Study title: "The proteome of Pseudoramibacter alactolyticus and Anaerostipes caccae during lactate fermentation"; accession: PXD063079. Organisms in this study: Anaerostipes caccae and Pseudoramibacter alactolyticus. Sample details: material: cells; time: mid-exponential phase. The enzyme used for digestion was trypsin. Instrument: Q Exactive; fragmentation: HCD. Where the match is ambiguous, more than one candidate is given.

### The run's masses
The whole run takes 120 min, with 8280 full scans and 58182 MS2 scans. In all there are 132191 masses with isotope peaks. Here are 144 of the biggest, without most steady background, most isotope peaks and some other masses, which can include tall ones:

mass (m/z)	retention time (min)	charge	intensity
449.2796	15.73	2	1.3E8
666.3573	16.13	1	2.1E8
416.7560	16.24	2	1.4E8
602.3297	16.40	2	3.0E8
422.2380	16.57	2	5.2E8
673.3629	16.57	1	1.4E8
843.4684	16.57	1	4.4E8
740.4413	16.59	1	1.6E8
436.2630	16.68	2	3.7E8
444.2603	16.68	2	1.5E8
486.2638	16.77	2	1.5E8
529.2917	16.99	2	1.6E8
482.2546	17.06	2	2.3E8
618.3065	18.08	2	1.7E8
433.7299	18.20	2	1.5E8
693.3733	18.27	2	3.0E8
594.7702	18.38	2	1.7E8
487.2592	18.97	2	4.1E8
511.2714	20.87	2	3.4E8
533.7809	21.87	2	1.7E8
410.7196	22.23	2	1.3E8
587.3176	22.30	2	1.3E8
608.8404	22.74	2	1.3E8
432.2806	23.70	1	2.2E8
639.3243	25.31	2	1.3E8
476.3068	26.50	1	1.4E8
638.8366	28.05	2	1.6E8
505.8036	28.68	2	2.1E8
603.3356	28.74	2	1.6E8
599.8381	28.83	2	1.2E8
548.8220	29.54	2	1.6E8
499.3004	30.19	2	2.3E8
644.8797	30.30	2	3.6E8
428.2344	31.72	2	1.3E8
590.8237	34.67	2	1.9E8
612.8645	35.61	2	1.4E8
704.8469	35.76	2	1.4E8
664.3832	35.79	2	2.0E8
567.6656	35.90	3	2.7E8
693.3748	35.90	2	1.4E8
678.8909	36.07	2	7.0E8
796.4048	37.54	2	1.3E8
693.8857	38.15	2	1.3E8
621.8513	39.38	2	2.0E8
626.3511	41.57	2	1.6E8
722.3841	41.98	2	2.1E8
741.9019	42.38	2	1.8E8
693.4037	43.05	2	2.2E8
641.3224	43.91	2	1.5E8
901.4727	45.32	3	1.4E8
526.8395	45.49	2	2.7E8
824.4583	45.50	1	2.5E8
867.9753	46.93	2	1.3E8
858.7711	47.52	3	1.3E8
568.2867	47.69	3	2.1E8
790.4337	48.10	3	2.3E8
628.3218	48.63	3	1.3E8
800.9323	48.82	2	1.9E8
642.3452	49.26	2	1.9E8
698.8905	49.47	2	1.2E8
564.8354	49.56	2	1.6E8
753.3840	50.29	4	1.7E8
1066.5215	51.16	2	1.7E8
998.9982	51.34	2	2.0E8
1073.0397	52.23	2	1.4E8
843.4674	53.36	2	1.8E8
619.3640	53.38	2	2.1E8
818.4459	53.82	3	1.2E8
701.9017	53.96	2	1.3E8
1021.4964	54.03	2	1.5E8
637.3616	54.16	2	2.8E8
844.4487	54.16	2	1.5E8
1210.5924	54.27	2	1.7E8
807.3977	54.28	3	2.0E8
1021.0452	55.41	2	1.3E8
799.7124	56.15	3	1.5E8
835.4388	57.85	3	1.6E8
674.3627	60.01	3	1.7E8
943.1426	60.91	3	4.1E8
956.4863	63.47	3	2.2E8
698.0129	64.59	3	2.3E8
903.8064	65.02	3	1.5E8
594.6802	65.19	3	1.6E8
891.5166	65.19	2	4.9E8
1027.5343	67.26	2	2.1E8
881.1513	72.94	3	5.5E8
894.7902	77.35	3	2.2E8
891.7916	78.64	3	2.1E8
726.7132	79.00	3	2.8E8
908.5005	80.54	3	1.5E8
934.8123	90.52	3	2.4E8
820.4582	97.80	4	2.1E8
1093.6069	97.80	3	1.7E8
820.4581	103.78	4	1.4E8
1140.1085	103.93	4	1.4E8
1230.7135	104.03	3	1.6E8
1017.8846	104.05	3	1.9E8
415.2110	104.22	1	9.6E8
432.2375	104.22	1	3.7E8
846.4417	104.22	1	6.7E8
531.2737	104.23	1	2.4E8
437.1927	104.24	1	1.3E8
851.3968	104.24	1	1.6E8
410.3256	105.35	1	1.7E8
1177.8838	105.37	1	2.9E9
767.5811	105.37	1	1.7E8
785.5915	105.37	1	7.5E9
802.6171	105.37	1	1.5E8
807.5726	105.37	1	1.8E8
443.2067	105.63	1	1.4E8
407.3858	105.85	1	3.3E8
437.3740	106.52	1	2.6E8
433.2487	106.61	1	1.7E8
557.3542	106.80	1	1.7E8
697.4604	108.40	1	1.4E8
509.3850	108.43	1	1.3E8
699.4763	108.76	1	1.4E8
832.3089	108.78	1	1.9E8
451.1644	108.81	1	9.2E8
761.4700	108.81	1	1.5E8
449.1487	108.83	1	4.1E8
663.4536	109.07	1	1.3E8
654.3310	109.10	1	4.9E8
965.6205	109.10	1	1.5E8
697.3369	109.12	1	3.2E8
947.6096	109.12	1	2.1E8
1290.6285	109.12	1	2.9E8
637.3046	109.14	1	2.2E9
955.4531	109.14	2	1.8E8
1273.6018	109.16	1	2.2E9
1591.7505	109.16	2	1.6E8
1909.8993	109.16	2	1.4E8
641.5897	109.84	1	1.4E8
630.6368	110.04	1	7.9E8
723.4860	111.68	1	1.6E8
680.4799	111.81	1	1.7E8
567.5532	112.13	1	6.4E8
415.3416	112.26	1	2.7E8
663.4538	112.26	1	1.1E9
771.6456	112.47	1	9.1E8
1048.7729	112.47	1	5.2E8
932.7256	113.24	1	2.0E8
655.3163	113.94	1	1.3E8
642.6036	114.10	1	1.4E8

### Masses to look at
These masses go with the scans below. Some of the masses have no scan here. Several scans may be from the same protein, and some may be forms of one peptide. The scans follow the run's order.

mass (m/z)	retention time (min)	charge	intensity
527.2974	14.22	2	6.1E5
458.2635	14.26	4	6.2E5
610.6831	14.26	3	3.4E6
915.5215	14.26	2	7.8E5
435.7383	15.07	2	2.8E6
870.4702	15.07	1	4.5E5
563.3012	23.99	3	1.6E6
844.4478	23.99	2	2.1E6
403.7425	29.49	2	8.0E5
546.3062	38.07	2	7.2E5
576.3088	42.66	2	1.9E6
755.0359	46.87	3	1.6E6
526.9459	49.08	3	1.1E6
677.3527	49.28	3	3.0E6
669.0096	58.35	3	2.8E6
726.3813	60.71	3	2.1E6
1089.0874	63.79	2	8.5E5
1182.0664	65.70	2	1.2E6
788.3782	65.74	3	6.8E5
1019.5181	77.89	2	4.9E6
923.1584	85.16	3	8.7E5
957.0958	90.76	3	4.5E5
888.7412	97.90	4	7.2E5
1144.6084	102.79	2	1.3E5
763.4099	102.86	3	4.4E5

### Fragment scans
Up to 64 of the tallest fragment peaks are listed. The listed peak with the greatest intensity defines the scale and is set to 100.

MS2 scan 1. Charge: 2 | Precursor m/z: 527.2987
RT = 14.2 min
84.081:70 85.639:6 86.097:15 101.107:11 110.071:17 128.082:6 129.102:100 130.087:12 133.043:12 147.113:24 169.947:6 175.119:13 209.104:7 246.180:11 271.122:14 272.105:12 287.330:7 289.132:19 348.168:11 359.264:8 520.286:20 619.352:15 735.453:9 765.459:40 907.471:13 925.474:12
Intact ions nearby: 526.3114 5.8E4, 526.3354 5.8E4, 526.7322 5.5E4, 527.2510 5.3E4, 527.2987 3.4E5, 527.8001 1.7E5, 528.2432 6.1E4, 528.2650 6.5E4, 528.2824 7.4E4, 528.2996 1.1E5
Peak annotations: y1 +K 147.11, y2 +V 246.18, y3 +L 359.26, y7 765.46, b2 +KC[Carbamidomethyl] 289.13, b6++ 348.17, b8 +LV 907.47, y1-H2O 129.10, y1-NH3 130.09, b2-H2O 271.12, b2-NH3 272.11, a1 101.11, HA internal 209.10, PTHAL internal 520.29, PTHALV internal 619.35, K-NH3 immonium 84.08, L/I immonium 86.10, H immonium 110.07, C(cam) immonium 133.04
Likeliest peptide: KC[Carbamidomethyl]PTHALVK
Posterior probability: 0.95

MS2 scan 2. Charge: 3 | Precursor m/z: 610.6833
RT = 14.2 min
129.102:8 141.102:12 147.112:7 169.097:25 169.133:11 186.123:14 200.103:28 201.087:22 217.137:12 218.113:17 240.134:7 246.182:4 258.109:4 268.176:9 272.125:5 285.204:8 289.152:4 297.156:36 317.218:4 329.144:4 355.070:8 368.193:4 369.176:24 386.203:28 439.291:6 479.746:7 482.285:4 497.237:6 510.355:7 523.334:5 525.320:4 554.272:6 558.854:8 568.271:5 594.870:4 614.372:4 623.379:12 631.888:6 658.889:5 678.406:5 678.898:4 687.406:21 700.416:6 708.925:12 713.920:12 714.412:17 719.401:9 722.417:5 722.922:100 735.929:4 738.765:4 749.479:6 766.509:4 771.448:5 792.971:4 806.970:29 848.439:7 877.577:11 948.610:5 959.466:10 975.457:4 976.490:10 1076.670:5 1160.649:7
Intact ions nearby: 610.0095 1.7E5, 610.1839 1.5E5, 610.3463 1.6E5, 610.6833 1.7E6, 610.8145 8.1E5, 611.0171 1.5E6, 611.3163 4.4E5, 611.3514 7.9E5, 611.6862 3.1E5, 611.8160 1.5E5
Peak annotations: y2 +QA 218.11, y3 +A 289.15, y4 +P 386.20, b2 +KR 285.20, b4 +PK 510.36, b7 +PAA 749.48, b8 +K 877.58, b8++ 439.29, b10++ +PA 523.33, b11++ +A 558.85, b12++ +E 623.38, b13++ +Q 687.41, b14++ +A 722.92, b15++ +P 771.45, b16++ +A 806.97, y2-H2O 200.10, y2-NH3 201.09, y3-NH3 272.13, y4-H2O 368.19, y4-NH3 369.18, y6-NH3 568.27, b2-NH3 268.18, b12-H2O++ 614.37, b13-H2O++ 678.41, b13-NH3++ 678.90, b14-H2O++ 713.92, b14-NH3++ 714.41, PA-CO internal 141.10, PA internal 169.10, PAA internal 240.13, EQ internal 258.11, QAP internal 297.16, AEQ internal 329.14, PAAEQ internal 497.24
Likeliest peptide: KRPKPAAKPAAEQAPAQA
Posterior probability: 0.99

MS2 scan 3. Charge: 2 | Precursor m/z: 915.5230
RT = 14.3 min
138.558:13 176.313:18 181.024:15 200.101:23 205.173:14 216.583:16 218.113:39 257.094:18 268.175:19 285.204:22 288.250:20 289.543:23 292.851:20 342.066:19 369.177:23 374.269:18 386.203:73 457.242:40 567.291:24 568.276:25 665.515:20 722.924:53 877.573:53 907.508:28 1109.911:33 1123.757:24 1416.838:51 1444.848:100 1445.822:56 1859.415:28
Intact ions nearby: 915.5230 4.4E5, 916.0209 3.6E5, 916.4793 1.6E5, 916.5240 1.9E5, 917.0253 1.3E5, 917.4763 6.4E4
Same neutral mass as scan 2, at another charge and at about the same time. Shared peaks include that scan's b2, b8, b14++, y2 and y4.
Peak annotations: y2 +QA 218.11, y4 +PA 386.20, y5 +A 457.24, b2 +KR 285.20, b8 877.57, b14 1444.85, b14++ 722.92, y4-NH3 369.18, y6-NH3 568.28, b2-NH3 268.18, a14 1416.84
Likeliest peptide: KRPKPAAKPAAEQAPAQA
Posterior probability: 0.90

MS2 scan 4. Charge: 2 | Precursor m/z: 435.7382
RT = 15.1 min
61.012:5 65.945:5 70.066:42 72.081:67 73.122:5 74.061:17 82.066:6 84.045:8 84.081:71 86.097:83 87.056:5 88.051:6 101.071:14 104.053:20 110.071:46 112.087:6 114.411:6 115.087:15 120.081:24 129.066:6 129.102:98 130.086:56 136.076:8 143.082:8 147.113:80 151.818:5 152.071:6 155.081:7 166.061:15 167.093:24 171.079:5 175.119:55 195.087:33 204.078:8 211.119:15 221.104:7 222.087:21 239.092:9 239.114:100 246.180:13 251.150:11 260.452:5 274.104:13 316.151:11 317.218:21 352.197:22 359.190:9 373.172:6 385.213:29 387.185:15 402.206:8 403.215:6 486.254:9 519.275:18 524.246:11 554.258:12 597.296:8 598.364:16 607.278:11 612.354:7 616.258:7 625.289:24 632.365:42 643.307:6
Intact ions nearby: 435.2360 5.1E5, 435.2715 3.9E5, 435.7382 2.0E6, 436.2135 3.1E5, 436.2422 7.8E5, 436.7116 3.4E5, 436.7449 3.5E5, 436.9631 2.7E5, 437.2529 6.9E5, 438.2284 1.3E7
Peak annotations: y1 +K 147.11, y2 +V 246.18, y3 +A 317.22, y5 +SD 519.28, y6 +L 632.37, y7++ +H 385.21, b2 +TH 239.11, b3 +L 352.20, b5 +SD 554.26, b6 +A 625.29, y1-H2O 129.10, y1-NH3 130.09, b2-H2O 221.10, b6-H2O 607.28, a1 74.06, a2 211.12, a6 597.30, HL internal 251.15, SDA internal 274.10, LSD internal 316.15, SDAV internal 373.17, LSDA internal 387.19, V immonium 72.08, K-NH3 immonium 84.08, L/I immonium 86.10, H immonium 110.07
Likeliest peptide: THLSDAVK
Posterior probability: 0.99

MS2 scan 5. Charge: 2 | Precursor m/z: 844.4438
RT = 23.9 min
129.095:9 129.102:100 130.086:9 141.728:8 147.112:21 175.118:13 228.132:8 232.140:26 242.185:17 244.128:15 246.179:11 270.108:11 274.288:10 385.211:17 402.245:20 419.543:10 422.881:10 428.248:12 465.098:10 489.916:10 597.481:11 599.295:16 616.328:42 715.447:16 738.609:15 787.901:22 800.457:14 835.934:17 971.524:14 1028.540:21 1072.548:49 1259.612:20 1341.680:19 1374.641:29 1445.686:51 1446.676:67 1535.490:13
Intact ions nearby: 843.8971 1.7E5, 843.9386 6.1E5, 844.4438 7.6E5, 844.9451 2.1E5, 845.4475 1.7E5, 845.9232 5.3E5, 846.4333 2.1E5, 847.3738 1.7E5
Peak annotations: y1 +R 175.12, y2 +G 232.14, y4 +AV 402.25, y7 +SII 715.45, y12 1259.61, y13 +D 1374.64, y14 +A 1445.69, b2 +IK 242.19, b4 +AD 428.25, AVG internal 228.13
Likeliest peptide: IKADGENDESIIAVGR at M+1
Posterior probability: 0.90

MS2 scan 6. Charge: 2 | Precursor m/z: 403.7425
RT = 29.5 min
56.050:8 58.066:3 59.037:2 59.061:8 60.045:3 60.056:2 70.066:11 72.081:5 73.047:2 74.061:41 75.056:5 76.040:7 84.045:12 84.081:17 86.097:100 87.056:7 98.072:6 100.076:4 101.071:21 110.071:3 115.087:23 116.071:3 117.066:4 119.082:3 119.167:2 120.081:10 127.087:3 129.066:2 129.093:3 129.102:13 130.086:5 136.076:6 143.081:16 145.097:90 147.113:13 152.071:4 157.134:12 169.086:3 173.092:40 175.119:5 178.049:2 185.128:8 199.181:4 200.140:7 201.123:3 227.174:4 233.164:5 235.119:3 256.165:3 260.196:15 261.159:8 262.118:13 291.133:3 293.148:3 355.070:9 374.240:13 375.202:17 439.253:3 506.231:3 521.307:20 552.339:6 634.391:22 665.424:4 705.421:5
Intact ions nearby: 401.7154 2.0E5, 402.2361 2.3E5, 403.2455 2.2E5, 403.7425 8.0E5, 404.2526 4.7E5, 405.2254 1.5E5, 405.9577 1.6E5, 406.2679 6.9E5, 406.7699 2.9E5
Peak annotations: y1 +K 147.11, y2 +I 260.20, y3 +N 374.24, y4 +F 521.31, y4++ 261.16, y5 +L 634.39, b2 +TA 173.09, y1-H2O 129.10, y1-NH3 130.09, a1 74.06, a2 145.10, AL-CO internal 157.13, AL internal 185.13, FN internal 262.12, LFN internal 375.20, K-NH3 immonium 84.08, L/I immonium 86.10, N immonium 87.06, F immonium 120.08
Likeliest peptide: TALFNIK
Posterior probability: 0.99

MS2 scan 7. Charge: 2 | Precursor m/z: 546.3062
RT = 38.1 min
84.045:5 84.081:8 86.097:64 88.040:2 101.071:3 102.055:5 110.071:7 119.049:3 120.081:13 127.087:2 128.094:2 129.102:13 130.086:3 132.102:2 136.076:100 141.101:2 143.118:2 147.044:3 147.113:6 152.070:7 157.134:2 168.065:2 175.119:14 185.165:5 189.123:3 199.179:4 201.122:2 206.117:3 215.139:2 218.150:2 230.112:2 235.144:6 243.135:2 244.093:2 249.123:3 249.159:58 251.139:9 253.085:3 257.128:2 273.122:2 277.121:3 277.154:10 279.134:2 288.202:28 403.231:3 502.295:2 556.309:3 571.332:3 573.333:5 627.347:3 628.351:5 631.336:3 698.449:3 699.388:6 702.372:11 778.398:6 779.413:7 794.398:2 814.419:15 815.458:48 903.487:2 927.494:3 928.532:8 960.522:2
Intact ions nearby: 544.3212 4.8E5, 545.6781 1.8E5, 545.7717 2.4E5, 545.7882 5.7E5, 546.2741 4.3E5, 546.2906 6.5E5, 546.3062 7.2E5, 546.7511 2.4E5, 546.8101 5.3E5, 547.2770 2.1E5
Peak annotations: y1 +L 132.10, y2 +G 189.12, y5 +RVE 573.33, y6 +E 702.37, y7 +L 815.46, y8 +I 928.53, b2 +YI 277.15, b7 903.49, b8 +G 960.52, y5-NH3 556.31, a2 249.16, LE-CO internal 215.14, LE internal 243.14, E-H2O immonium 84.05, L/I immonium 86.10, E immonium 102.06, Y immonium 136.08
Likeliest peptide: YILERVEGL
Posterior probability: 0.50

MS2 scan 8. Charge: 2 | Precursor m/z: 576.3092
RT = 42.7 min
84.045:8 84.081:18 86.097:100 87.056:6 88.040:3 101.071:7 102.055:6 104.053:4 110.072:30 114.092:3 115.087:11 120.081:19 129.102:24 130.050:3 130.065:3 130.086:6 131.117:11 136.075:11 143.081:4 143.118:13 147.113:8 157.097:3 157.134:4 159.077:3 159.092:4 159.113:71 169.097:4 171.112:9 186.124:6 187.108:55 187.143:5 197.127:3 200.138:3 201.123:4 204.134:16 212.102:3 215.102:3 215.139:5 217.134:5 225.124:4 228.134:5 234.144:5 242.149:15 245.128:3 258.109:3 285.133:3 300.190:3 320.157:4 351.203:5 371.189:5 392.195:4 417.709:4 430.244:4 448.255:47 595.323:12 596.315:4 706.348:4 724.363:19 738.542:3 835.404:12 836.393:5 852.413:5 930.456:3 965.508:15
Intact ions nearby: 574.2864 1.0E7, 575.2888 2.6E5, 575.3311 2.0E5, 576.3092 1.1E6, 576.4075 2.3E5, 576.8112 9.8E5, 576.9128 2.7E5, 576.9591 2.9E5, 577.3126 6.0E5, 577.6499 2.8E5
Peak annotations: y1 +K 147.11, y2 +G 204.13, y3 +F 351.20, y4 +P 448.26, y5 +F 595.32, y6 +E 724.36, y8 +LQ 965.51, b2 +SV 187.11, b3 +L 300.19, y1-H2O 129.10, y1-NH3 130.09, y2-H2O 186.12, y4-H2O 430.24, y6-H2O 706.35, y7-NH3 835.40, y7-H2O++ 417.71, b2-H2O 169.10, a2 159.11, FP-CO internal 217.13, LQ internal 242.15, FP internal 245.13, QE internal 258.11, LQE internal 371.19, FPF internal 392.20, E-H2O immonium 84.05, K-NH3 immonium 84.08, L/I immonium 86.10, Q immonium 101.07, E immonium 102.06, F immonium 120.08
Likeliest peptide: SVLQEFPFGK
Posterior probability: 0.99

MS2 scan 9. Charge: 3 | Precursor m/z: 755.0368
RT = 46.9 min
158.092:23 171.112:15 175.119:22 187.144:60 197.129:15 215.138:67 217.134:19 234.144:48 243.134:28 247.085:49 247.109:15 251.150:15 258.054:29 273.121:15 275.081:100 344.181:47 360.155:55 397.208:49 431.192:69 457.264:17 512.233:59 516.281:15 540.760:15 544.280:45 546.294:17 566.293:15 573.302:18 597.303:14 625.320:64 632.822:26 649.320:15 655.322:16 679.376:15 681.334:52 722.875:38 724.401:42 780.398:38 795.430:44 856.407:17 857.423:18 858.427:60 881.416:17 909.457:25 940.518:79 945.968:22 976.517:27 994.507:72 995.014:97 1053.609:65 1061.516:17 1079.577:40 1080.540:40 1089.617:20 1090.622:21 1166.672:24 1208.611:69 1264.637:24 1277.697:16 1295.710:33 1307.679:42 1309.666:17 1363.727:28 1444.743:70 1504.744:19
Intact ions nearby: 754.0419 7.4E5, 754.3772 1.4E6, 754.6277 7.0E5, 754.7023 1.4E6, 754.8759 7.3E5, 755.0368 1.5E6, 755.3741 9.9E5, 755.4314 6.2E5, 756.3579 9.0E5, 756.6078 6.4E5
Peak annotations: y2 +SK 234.14, y3 +Y 397.21, y4 +D 512.23, y5 +I 625.32, y6 +V 724.40, y7 +A 795.43, y10 +GNL 1079.58, y11 +E 1208.61, y12 +V 1307.68, y13 +H 1444.74, y13++ 722.88, y17++ 945.97, y18++ +P 994.51, b2 +NC[Carbamidomethyl] 275.08, b2-NH3 258.05, a2 247.09, PFD internal 360.16, PFDA internal 431.19, PFDAI internal 544.28, PFDAIH internal 681.33, y18++ iso1 995.01
Likeliest peptide: NC[Carbamidomethyl]PFDAIHVEGNLAVIDYSK at M+1
Posterior probability: 0.99

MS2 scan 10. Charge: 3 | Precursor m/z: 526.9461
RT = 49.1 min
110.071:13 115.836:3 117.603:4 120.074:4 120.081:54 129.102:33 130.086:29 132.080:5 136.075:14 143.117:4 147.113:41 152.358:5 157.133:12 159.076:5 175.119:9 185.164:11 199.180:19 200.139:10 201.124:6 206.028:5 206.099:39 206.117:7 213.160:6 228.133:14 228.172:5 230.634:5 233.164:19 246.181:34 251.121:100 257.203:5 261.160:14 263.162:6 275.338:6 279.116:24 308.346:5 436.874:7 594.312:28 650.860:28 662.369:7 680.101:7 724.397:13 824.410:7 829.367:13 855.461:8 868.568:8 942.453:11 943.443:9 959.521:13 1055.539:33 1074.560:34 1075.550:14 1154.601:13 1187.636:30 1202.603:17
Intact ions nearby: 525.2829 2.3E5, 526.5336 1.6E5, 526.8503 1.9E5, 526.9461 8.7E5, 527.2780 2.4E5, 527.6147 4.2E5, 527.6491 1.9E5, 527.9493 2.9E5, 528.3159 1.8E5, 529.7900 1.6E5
Peak annotations: y1 +K 147.11, y2 +V 246.18, y8 959.52, y9 +D 1074.56, y10 +L 1187.64, y10++ 594.31, y11++ +I 650.86, y12++ +F 724.40, b2 +MF 279.12, y1-H2O 129.10, y1-NH3 130.09, y2-H2O 228.17, a2 251.12, FI-CO internal 233.16, FI internal 261.16, F immonium 120.08
Likeliest peptide: MFILDEIRDAEVK
Posterior probability: 0.98

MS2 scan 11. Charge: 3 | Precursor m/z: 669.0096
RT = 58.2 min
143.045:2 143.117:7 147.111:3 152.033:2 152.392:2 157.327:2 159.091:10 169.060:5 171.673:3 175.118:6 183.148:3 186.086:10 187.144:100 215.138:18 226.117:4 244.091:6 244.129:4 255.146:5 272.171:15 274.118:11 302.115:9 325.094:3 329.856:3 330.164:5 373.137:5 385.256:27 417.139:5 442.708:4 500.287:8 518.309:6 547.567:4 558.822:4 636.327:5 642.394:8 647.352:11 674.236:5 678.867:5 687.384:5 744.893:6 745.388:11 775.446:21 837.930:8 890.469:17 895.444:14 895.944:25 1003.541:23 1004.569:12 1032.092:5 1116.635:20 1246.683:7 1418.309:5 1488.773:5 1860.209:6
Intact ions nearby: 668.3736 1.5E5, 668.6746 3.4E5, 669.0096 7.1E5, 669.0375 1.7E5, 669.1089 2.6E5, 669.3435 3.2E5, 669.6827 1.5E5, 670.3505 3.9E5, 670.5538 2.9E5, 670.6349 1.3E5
Peak annotations: y1 +R 175.12, y2 +P 272.17, y3 +I 385.26, y4 +D 500.29, y5 +F 647.35, y6 +K 775.45, y7 +D 890.47, y8 +L 1003.54, y9 +L 1116.64, y9++ 558.82, y11++ +QE 687.38, y12 +D 1488.77, y12++ 744.89, y13++ +W 837.93, y14++ +D 895.44, b2 +TL 215.14, b3 +D 330.16, y2-NH3 255.15, y11-NH3++ 678.87, a2 187.14, DQ internal 244.09, DK internal 244.13, DW-CO internal 274.12, DW internal 302.12, DQE internal 373.14, DWD internal 417.14, W immonium 159.09, y12++ iso1 745.39, y14++ iso1 895.94
Likeliest peptide: TLDWDQELLDKFDIPR at M+1
Posterior probability: 0.99

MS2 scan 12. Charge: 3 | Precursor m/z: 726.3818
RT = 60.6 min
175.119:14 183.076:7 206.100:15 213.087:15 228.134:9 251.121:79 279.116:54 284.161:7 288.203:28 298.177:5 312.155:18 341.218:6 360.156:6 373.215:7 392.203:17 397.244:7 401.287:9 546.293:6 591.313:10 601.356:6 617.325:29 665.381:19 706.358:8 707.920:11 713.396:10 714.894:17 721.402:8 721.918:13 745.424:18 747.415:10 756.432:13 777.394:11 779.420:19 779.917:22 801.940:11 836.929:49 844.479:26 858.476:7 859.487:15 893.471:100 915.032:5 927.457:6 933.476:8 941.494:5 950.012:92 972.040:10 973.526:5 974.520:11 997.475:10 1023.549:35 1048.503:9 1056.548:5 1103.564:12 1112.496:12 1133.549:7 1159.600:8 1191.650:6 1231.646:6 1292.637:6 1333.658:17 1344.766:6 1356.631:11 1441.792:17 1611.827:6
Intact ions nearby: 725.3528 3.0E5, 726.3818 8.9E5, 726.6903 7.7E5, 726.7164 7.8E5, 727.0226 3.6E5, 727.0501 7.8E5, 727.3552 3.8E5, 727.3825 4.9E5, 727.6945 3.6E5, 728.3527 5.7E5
Compared with scan 10, this peptide measures about 598.31 Da heavier. The peaks in common include that scan's b2. Shifted by that mass, divided by the ion's charge: that scan's y1 to 745.42 (y6 here), y2 to 844.48 (y7 here), y10++ to 893.47 (y15++ here), y11++ to 950.01 (y16++ here), y12++ to 1023.55 (y17++ here).
Peak annotations: y1 +R 175.12, y2 +I 288.20, y4 +EE 546.29, y5 +A 617.33, y6 +K 745.42, y6++ 373.22, y7 +V 844.48, y8 +E 973.53, y10 +DA 1159.60, y12++ +IR 714.89, y13++ +E 779.42, y14++ +D 836.93, y15++ +L 893.47, y16++ +I 950.01, y17++ +F 1023.55, b2 +MF 279.12, b3 +I 392.20, b9 1133.55, b11 +AE 1333.66, y16-NH3++ 941.49, a2 251.12, y13++ iso1 779.92
Likeliest peptide: MFILDEIRDAEVKAEEIR
Posterior probability: 0.99

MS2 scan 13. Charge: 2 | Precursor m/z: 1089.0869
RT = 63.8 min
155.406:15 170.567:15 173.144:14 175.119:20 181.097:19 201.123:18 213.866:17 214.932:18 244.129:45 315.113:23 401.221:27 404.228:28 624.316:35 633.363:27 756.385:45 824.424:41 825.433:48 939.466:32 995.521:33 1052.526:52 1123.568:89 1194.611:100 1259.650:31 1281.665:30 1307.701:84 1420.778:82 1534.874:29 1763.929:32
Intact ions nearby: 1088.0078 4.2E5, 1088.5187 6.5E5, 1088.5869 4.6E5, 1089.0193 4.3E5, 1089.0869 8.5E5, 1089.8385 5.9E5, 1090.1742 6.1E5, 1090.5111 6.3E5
Peak annotations: y1 +R 175.12, y3 +QT 404.23, y5 +GY 624.32, y7 +SL 824.42, y8 +D 939.47, y9 +L 1052.53, y10 +A 1123.57, y11 +A 1194.61, y12 +L 1307.70, y13 +I 1420.78, b7 756.39, b15-H2O 1534.87, SL internal 201.12, DK internal 244.13, y7 iso1 825.43
Likeliest peptide: GIDKNDIILAALDSLGYQTR at M+1
Posterior probability: 0.98

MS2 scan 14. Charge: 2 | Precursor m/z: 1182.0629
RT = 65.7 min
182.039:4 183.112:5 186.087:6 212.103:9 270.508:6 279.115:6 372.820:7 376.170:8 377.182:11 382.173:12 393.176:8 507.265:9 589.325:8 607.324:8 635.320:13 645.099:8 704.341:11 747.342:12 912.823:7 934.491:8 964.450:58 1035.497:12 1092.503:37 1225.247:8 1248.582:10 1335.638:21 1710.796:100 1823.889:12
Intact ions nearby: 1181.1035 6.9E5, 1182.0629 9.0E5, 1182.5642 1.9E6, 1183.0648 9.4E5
Peak annotations: y6 704.34, y8 +PY 964.45, y9 +A 1035.50, y10 +G 1092.50, y12 +GV 1248.58, y13 +S 1335.64, y16 +PMF 1710.80, y17 +L 1823.89, b4 393.18, b3-H2O 212.10, b6-H2O 635.32, AN internal 186.09, MF internal 279.12, PMF internal 376.17
Likeliest peptide: GTAYFLPMFSGVGAPYWDANAK
Posterior probability: 0.90

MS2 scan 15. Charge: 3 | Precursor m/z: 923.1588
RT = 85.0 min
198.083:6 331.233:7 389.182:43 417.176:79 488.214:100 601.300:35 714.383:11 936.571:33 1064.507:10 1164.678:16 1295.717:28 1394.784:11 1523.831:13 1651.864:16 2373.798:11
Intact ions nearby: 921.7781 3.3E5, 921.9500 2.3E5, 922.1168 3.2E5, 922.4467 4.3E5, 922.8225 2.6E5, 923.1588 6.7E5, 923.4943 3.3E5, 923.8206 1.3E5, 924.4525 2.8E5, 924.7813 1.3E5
Peak annotations: none
Likeliest peptide: none found

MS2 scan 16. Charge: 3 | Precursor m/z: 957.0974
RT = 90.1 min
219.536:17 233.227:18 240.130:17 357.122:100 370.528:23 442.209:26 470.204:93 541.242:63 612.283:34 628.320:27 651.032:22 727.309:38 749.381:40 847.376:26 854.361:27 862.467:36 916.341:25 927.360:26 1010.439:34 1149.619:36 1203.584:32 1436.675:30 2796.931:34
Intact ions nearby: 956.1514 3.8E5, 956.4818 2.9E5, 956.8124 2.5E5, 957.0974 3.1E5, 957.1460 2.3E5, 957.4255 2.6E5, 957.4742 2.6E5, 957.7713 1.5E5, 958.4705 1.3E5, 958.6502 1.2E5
Peak annotations: none
Likeliest peptide: no peptide assigned

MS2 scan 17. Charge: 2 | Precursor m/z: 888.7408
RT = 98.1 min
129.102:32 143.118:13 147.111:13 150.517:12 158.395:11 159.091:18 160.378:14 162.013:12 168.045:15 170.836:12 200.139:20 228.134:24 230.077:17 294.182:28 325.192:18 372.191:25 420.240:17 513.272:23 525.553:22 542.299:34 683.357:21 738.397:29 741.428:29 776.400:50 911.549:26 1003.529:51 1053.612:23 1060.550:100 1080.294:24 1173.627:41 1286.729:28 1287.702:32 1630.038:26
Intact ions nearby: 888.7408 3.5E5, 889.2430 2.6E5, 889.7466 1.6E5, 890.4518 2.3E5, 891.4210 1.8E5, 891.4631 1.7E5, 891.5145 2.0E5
Peak annotations: none
Likeliest peptide: unidentified

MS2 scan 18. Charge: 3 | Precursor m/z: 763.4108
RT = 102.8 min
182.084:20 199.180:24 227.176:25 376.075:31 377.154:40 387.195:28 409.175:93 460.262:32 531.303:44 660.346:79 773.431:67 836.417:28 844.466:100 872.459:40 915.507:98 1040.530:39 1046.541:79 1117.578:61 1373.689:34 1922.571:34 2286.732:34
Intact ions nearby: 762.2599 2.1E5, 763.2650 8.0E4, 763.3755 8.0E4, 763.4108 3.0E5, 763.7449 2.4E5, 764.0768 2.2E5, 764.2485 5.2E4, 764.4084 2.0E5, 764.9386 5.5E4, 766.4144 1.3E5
Peak annotations: y3 +WVR 460.26, y4 +A 531.30, y5 +E 660.35, y6 +I 773.43, y7 +A 844.47, y8 +A 915.51, y9 +M 1046.54, y10 +A 1117.58, b2 +LL 227.18, b8 872.46, b13 1373.69, b10-H2O 1040.53, a2 199.18
Likeliest peptide: LLQTGDPFVSLAMAAIEAWVR
Posterior probability: 0.99

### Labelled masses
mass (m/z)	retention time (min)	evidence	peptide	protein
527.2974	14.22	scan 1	KC[Carbamidomethyl]PTHALVK	rnfB
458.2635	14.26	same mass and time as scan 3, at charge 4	KRPKPAAKPAAEQAPAQA	rnfB
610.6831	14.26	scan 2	KRPKPAAKPAAEQAPAQA	rnfB
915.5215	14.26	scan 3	KRPKPAAKPAAEQAPAQA	rnfB
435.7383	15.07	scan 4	THLSDAVK	ATP synthase archaeal, H subunit (E6MFQ8)
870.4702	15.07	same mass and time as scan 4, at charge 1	THLSDAVK	ATP synthase archaeal, H subunit (E6MFQ8)
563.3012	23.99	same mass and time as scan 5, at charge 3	IKADGENDESIIAVGR at M+1	ATP synthase archaeal, H subunit (E6MFQ8)
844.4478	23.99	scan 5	IKADGENDESIIAVGR at M+1	ATP synthase archaeal, H subunit (E6MFQ8)
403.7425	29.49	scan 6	TALFNIK	ATP:glycerol 3-phosphotransferase (E6MG26)
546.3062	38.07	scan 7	YILERVEGL (uncertain)	ATP synthase archaeal, H subunit (E6MFQ8), if the peptide is right
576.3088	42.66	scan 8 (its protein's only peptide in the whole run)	SVLQEFPFGK	DUF4352 domain-containing protein (E6MG93) (rests on one peptide)
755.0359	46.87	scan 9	NC[Carbamidomethyl]PFDAIHVEGNLAVIDYSK at M+1	rnfB
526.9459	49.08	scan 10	MFILDEIRDAEVK	ATP synthase archaeal, H subunit (E6MFQ8)
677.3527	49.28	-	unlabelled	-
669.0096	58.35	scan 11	TLDWDQELLDKFDIPR at M+1	ATP:glycerol 3-phosphotransferase (E6MG26)
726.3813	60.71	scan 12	MFILDEIRDAEVKAEEIR	ATP synthase archaeal, H subunit (E6MFQ8)
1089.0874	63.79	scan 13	GIDKNDIILAALDSLGYQTR at M+1	ATP:glycerol 3-phosphotransferase (E6MG26)
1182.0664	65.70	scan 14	GTAYFLPMFSGVGAPYWDANAK	ATP:glycerol 3-phosphotransferase (E6MG26)
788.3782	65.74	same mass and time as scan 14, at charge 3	GTAYFLPMFSGVGAPYWDANAK	ATP:glycerol 3-phosphotransferase (E6MG26)
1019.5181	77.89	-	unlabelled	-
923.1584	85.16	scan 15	unlabelled	-
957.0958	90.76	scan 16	unlabelled	-
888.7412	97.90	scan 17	unlabelled	-
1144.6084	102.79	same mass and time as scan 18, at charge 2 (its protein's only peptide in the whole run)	LLQTGDPFVSLAMAAIEAWVR	AMMECR1 domain-containing protein (E6MGR6) (rests on one peptide)
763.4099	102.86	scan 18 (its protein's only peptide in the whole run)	LLQTGDPFVSLAMAAIEAWVR	AMMECR1 domain-containing protein (E6MGR6) (rests on one peptide)

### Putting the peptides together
- Scans 1, 2, 3 and 9: 3 peptides of Ion-translocating oxidoreductase complex subunit B (rnfB, E6MFS7). These scans cover residues 226-245, 255-263 and 272-289 of its 289 residues.
- Scans 4, 5, 10 and 12: 4 peptides of ATP synthase archaeal, H subunit (HMP0721_0819, E6MFQ8). These scans cover residues 7-24 and 76-99 of its 108 residues. Scan 7 may belong here too.
- Scans 6, 11, 13 and 14: 4 peptides of ATP:glycerol 3-phosphotransferase (HMP0721_0959, E6MG26). These scans cover residues 191-213, 343-364 and 373-392 of its 513 residues.